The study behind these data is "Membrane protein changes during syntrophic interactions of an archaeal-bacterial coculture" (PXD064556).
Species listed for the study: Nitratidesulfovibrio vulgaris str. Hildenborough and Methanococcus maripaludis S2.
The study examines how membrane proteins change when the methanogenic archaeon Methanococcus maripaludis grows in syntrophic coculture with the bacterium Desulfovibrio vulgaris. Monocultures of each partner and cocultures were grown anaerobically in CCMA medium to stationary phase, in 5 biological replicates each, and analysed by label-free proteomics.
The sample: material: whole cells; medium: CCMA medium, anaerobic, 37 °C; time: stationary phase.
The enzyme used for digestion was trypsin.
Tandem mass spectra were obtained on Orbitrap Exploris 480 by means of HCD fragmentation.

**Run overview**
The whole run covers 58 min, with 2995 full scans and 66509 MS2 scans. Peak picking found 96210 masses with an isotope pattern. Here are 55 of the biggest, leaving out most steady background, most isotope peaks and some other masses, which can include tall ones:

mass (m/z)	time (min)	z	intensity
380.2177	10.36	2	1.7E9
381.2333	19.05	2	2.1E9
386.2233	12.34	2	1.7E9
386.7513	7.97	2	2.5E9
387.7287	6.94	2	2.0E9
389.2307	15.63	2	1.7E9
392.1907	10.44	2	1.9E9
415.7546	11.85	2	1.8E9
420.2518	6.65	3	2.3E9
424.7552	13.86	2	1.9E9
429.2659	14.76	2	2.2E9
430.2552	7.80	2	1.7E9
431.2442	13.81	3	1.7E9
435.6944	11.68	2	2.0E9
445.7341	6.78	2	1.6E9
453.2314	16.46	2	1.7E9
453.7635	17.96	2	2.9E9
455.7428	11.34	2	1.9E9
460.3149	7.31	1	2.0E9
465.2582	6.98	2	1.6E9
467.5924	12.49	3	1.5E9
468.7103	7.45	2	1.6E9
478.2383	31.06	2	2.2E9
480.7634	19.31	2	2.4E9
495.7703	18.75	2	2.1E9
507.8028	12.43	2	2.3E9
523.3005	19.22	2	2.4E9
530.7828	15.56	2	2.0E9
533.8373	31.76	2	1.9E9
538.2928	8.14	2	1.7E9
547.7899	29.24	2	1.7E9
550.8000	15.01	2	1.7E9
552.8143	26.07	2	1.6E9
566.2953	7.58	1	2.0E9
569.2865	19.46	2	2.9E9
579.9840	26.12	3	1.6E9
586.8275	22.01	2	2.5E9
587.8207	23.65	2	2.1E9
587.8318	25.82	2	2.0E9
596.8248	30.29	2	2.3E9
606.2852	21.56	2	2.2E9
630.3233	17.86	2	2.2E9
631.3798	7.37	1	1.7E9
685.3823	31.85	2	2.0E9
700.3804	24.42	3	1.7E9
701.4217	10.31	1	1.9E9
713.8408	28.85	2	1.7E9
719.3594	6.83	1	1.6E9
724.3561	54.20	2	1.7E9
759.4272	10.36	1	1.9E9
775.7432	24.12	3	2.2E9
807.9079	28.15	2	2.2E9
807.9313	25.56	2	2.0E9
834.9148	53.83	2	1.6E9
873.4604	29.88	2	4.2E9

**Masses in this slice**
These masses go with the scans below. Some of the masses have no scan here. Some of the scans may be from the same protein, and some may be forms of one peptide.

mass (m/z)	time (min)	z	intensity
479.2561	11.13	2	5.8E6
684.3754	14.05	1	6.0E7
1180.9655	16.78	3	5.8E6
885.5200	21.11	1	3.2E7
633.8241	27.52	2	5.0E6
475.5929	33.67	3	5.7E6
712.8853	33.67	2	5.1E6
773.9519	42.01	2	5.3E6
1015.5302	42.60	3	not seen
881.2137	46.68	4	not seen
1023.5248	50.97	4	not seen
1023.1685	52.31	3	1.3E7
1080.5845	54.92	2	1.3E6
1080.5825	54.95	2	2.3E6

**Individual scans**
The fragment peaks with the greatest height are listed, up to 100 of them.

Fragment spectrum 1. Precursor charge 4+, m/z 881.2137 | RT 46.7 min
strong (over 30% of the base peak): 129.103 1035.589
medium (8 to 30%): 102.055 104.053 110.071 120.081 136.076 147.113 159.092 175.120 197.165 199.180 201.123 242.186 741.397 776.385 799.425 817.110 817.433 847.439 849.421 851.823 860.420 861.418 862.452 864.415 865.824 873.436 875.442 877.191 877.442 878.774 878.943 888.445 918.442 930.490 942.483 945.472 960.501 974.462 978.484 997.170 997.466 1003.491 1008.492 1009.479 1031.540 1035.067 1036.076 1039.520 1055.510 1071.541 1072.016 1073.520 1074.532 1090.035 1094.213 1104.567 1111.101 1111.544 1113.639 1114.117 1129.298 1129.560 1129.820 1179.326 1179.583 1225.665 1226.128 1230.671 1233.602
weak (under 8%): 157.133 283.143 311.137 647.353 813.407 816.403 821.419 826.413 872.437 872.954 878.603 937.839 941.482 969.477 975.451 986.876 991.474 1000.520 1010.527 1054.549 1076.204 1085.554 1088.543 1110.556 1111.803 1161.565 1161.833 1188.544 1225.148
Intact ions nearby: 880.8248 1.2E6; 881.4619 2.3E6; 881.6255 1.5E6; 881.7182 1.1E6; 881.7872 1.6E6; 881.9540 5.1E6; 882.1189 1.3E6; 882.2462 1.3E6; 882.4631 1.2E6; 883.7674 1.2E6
Candidate sequences: none found

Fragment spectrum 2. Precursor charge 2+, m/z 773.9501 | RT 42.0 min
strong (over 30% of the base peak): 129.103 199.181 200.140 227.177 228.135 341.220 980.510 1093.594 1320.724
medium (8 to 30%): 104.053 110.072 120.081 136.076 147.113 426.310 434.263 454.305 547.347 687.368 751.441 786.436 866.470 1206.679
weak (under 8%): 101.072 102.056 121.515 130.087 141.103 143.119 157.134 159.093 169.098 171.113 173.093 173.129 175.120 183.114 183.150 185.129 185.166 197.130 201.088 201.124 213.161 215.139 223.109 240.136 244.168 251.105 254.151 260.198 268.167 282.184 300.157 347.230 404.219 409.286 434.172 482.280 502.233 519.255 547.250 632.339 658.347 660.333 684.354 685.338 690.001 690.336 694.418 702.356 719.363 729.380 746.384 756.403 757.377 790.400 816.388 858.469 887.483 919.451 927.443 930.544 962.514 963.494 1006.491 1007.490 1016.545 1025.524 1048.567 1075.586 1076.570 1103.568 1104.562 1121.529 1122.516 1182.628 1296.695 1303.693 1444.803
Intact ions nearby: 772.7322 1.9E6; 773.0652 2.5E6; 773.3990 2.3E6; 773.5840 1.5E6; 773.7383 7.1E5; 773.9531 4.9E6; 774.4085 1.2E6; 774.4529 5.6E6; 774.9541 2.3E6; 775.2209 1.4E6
Candidate sequences:
* IINILNDGFISSIK, very strong, 99%
Source protein: Phytoene dehydrogenase-like protein (MMP0146, Q6M0X2, Methanococcus maripaludis)
Interpreted peaks:
imm F 120.081
y1-H2O 129.103
y1-NH3 130.087
y1 147.113
int IS-CO 173.129
int IS-H2O 183.114
a2 199.181
int IN-CO 200.140
int IS 201.124
b2 227.177
int IN 228.135
y2 260.198
b3 341.220
y3 347.230
a4 426.310
int NDGF 434.172
y4 434.263
b4 454.305
y5 547.347
y6 694.418
y7 751.441
y8 866.470
y9 980.510
y10-H2O 1075.586
y10-NH3 1076.570
y10 1093.594
y11 1206.679
y12-NH3 1303.693
y12 1320.724
Likely co-fragmented peptide: EAVVMTAPIAVLDSEASLDAADK (3+, m/z 772.73): b2 201.088, b3 300.157, y4 404.219, b7 702.356, y7 719.363, y8 790.400

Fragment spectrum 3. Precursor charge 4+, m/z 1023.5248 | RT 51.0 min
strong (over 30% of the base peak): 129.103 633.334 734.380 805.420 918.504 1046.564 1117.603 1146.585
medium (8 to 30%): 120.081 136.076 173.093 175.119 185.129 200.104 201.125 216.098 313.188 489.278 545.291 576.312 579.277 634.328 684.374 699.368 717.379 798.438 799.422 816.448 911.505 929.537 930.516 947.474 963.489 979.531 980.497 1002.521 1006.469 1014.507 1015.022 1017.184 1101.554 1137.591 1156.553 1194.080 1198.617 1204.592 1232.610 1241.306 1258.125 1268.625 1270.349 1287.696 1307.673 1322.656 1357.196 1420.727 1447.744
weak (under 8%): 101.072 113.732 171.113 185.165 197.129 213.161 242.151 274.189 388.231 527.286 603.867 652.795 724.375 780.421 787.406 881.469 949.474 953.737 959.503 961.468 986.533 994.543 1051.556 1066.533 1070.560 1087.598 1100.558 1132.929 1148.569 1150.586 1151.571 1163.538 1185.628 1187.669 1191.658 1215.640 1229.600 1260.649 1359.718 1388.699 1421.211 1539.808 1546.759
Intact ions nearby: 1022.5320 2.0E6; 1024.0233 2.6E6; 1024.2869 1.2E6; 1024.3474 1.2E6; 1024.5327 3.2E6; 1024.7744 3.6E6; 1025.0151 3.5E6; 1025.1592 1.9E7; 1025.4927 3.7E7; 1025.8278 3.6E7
Candidate sequences: unassigned

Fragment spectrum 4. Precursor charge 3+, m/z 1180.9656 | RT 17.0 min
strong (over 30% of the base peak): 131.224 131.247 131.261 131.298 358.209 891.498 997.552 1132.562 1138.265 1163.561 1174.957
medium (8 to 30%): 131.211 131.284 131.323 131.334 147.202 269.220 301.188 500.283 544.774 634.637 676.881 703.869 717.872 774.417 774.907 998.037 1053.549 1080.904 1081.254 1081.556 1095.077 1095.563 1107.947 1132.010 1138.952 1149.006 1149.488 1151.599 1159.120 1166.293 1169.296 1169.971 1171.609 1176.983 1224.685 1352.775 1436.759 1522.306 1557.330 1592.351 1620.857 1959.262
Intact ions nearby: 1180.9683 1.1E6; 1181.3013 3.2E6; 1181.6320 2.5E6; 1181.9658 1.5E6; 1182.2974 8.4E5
Candidate sequences: none found

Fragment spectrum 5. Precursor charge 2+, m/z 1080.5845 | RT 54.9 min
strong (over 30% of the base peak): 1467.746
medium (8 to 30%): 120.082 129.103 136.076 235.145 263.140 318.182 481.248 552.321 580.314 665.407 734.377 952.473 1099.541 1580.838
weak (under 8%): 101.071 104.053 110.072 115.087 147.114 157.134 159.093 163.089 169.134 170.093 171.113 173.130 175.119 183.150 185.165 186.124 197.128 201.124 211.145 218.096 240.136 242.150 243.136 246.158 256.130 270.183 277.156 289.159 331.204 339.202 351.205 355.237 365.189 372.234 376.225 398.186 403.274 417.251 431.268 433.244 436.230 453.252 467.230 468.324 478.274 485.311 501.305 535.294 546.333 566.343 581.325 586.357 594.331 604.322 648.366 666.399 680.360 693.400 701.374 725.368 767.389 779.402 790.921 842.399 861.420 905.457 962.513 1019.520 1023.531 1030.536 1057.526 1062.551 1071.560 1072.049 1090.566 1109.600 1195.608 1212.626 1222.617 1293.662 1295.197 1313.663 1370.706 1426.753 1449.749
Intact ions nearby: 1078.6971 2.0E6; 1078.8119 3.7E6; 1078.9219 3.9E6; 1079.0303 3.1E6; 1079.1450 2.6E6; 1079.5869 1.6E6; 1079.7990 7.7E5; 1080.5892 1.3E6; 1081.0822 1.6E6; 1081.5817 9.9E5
Candidate sequences:
* YVLGFLPGTIFGQSPFFNR, strong, 90%
Source protein: Transcriptional regulator, Crp/Fnr family (DVU_3111, Q726J6, Nitratidesulfovibrio vulgaris)
Interpreted peaks:
imm Q 101.071
imm F 120.082
imm Y 136.076
int LG 171.113
y1 175.119
int LP-CO 183.150
int LP 211.145
a2 235.145
int PGT 256.130
b2 263.140
int VLG 270.183
y2 289.159
int LGF 318.182
b3 376.225
int VLGF 417.251
int LGFL 431.268
b4 433.244
y3 436.230
a5 552.321
b5 580.314
a6 665.407
y5 680.360
b6 693.400
y13-H2O^2 725.368
y13^2 734.377
y6 767.389
y14^2 790.921
y8 952.473
prec-H2O^2 1071.560
prec-NH3^2 1072.049
y9 1099.541
y10-NH3 1195.608
y10 1212.626
y11 1313.663
y12 1370.706
y13-H2O 1449.749
y13 1467.746
y14 1580.838

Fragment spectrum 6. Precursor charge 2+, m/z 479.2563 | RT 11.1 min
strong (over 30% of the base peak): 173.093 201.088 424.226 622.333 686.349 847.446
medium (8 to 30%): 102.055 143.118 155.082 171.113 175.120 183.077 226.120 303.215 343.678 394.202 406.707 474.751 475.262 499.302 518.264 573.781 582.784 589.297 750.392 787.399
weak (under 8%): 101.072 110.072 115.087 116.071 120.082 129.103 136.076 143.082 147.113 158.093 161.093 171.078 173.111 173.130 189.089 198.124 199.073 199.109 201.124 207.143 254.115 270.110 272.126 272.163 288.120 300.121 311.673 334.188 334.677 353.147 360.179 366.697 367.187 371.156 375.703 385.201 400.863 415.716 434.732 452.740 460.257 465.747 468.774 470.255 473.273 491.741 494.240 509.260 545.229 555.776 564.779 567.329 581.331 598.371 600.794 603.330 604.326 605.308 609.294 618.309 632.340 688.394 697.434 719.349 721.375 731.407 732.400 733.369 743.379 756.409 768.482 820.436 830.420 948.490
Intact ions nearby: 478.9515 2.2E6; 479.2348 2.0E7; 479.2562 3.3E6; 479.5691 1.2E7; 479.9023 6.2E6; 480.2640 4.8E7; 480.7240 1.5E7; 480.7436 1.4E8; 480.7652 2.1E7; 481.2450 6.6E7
Candidate sequences:
* AVTPEGVER, very strong, 98%
Source protein: Transcriptional regulator, Crp/Fnr family (DVU_3111, Q726J6, Nitratidesulfovibrio vulgaris)
Interpreted peaks:
imm E 102.055
a2 143.118
y1-NH3 158.093
b2 171.113
y1 175.120
b3 272.163
y6-H2O^2 334.677
y6^2 343.678
y7-H2O^2 385.201
y7^2 394.202
y8-H2O^2 434.732
y4 460.257
prec-H2O^2 470.255
y5 589.297
y6 686.349
y7 787.399
Likely co-fragmented peptide: EAAESTPQFGDRK (3+, m/z 479.23): y1 147.113, b2 201.088, b3 272.126, y2 303.215, y4 475.262, y5 622.333, y6 750.392, y7 847.446, y8 948.490

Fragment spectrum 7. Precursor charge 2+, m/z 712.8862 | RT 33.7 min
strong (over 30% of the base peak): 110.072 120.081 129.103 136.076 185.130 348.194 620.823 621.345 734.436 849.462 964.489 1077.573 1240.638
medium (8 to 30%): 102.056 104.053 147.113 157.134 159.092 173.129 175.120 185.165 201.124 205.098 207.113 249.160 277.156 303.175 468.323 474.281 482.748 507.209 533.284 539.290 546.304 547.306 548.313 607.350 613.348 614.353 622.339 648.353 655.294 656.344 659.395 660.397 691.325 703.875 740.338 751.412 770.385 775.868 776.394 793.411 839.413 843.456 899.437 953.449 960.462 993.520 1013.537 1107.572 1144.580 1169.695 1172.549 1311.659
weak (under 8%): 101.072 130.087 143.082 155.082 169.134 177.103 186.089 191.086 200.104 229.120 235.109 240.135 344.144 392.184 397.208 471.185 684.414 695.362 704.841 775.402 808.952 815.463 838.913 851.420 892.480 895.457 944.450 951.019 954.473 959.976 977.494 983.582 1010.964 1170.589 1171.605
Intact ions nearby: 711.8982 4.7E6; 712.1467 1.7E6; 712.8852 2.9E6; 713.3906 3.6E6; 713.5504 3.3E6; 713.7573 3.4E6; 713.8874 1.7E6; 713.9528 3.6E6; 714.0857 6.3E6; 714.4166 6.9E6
Candidate sequences:
* GFLNTVADPLYSK, strong, 90%
Source protein: Ribonuclease P protein component 3 (rnp3, P60781, Methanococcus maripaludis)
Interpreted peaks:
imm F 120.081
y1-H2O 129.103
y1-NH3 130.087
imm Y 136.076
y1 147.113
a2 177.103
b2 205.098
y3 397.208
y5 607.350
prec-H2O^2 703.875
y7-H2O 775.402
y7 793.411
y8 892.480
y9 993.520
y10 1107.572

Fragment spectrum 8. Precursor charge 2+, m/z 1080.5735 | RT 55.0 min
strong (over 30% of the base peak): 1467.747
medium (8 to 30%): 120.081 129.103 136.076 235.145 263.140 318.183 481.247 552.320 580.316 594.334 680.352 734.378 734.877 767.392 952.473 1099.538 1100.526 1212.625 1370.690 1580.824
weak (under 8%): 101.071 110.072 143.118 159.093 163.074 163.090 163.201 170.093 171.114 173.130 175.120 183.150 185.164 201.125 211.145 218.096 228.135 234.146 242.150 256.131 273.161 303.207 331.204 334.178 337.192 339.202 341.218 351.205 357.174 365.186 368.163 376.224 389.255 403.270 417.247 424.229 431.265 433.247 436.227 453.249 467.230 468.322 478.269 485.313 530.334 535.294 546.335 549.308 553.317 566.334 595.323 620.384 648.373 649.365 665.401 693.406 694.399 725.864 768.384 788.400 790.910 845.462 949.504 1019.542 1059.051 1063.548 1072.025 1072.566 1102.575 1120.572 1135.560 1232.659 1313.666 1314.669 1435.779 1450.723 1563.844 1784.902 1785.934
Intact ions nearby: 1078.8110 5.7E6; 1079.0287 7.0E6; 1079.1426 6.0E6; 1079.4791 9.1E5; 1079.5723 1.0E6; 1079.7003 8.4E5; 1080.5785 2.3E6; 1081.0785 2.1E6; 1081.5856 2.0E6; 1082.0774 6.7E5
The same precursor as scan 5 and at about the same time. The peaks in common include that scan's y9, y10, y11, y12, y13, y13^2, y14 and y14^2.
Candidate sequences:
* YVLGFLPGTIFGQSPFFNR, very strong, 99%
Source protein: Transcriptional regulator, Crp/Fnr family (DVU_3111, Q726J6, Nitratidesulfovibrio vulgaris)
Interpreted peaks:
imm Q 101.071
imm F 120.081
imm Y 136.076
int LG-CO 143.118
int LG 171.114
y1 175.120
int LP-CO 183.150
int LP 211.145
a2 235.145
int PGT 256.131
b2 263.140
int LGF 318.183
b3 376.224
int LGFL 431.265
b4 433.247
y3 436.227
a5 552.320
b5 580.316
a6 665.401
y5 680.352
b6 693.406
y13-NH3^2 725.864
y13^2 734.378
y13^2+i 734.877
y6 767.392
y14^2 790.910
y17^2 949.504
y8 952.473
y9 1099.538
y10 1212.625
y11 1313.666
y11+i 1314.669
y12 1370.690
y13-NH3 1450.723
y13 1467.747
y14 1580.824
y16 1784.902

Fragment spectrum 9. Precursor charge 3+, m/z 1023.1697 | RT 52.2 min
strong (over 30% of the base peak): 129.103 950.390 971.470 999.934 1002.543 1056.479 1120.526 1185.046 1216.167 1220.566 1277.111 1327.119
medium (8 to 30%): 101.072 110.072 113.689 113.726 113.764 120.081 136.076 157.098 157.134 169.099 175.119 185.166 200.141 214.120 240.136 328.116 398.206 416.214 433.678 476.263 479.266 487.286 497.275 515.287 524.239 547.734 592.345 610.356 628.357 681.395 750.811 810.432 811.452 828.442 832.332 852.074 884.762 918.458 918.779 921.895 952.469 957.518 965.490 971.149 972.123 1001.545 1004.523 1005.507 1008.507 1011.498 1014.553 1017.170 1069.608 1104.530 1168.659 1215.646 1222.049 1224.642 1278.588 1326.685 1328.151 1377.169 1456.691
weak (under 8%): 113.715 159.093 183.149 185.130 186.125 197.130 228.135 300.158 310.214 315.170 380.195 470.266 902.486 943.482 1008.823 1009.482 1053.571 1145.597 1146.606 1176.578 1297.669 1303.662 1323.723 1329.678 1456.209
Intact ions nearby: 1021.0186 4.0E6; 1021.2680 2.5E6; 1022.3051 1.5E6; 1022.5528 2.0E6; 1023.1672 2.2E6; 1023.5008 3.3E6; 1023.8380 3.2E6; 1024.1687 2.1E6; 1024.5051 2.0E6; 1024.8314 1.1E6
Candidate sequences: no confident match

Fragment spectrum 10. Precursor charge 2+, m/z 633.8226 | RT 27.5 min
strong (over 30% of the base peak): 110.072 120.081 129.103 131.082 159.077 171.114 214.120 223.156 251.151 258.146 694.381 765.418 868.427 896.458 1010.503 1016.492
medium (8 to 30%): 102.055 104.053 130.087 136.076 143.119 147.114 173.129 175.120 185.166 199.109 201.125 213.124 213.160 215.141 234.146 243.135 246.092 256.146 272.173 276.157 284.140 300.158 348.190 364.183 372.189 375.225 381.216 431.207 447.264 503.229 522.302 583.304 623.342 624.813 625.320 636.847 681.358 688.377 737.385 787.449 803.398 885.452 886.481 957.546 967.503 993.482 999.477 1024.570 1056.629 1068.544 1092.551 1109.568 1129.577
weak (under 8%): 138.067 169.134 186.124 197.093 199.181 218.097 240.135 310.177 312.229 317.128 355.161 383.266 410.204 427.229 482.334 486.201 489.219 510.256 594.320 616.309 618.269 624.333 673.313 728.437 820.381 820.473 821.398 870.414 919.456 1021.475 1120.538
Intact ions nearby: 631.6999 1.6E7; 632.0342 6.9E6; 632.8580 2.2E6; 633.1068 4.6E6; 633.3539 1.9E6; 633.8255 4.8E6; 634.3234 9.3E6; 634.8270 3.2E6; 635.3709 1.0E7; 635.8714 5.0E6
Candidate sequences:
* HLMGFSFVNSK, very strong, 99%
Source protein: Phytoene dehydrogenase-like protein (MMP0146, Q6M0X2, Methanococcus maripaludis)
Interpreted peaks:
imm M 104.053
imm H 110.072
imm F 120.081
y1-H2O 129.103
y1-NH3 130.087
y1 147.114
a2 223.156
y2 234.146
b2 251.151
y3 348.190
b3-H2O 364.183
y4 447.264
prec-H2O^2 624.813
prec-H2O^2+i 625.320
b6 673.313
y6 681.358
b7 820.381
y8-NH3 868.427
y8 885.452
b8 919.456
y9-NH3 999.477
y9 1016.492
b10 1120.538
y10 1129.577

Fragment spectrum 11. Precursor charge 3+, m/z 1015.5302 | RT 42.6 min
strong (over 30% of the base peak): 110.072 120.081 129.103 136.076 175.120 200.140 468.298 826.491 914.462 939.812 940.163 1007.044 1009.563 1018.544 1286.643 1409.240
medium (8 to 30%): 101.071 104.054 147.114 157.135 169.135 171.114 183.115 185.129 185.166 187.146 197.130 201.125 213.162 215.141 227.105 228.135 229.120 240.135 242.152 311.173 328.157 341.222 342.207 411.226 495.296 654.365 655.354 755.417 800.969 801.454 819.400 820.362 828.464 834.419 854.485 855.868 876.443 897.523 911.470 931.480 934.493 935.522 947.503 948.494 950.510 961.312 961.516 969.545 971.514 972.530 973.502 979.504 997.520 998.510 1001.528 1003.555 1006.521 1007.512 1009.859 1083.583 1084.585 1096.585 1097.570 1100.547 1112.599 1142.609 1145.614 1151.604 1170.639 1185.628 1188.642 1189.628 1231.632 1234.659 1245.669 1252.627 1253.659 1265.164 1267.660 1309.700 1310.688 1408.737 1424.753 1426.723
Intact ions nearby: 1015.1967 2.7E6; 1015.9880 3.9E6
Candidate sequences: no reliable match

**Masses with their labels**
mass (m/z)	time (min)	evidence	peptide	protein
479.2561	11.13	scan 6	AVTPEGVER	Transcriptional regulator, Crp/Fnr family (Q726J6)
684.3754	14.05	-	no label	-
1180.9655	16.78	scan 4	no label	-
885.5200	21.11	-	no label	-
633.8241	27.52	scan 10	HLMGFSFVNSK	Phytoene dehydrogenase-like protein (Q6M0X2)
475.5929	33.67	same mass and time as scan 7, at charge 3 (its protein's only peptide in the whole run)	GFLNTVADPLYSK	rnp3 (rests on one peptide)
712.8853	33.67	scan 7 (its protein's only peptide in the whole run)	GFLNTVADPLYSK	rnp3 (rests on one peptide)
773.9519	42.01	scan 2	IINILNDGFISSIK	Phytoene dehydrogenase-like protein (Q6M0X2)
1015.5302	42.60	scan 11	no label	-
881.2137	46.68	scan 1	no label	-
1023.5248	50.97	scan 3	no label	-
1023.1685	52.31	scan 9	no label	-
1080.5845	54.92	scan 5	YVLGFLPGTIFGQSPFFNR	Transcriptional regulator, Crp/Fnr family (Q726J6)
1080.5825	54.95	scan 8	YVLGFLPGTIFGQSPFFNR	Transcriptional regulator, Crp/Fnr family (Q726J6)

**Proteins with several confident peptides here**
- Scans 2 and 10: 2 peptides of Phytoene dehydrogenase-like protein (MMP0146, Q6M0X2, Methanococcus maripaludis). These scans cover residues 208-221 and 368-378 of its 468 residues.
- Scans 5, 6 and 8: 2 peptides of Transcriptional regulator, Crp/Fnr family (DVU_3111, Q726J6, Nitratidesulfovibrio vulgaris). These scans cover residues 33-60 of its 244 residues.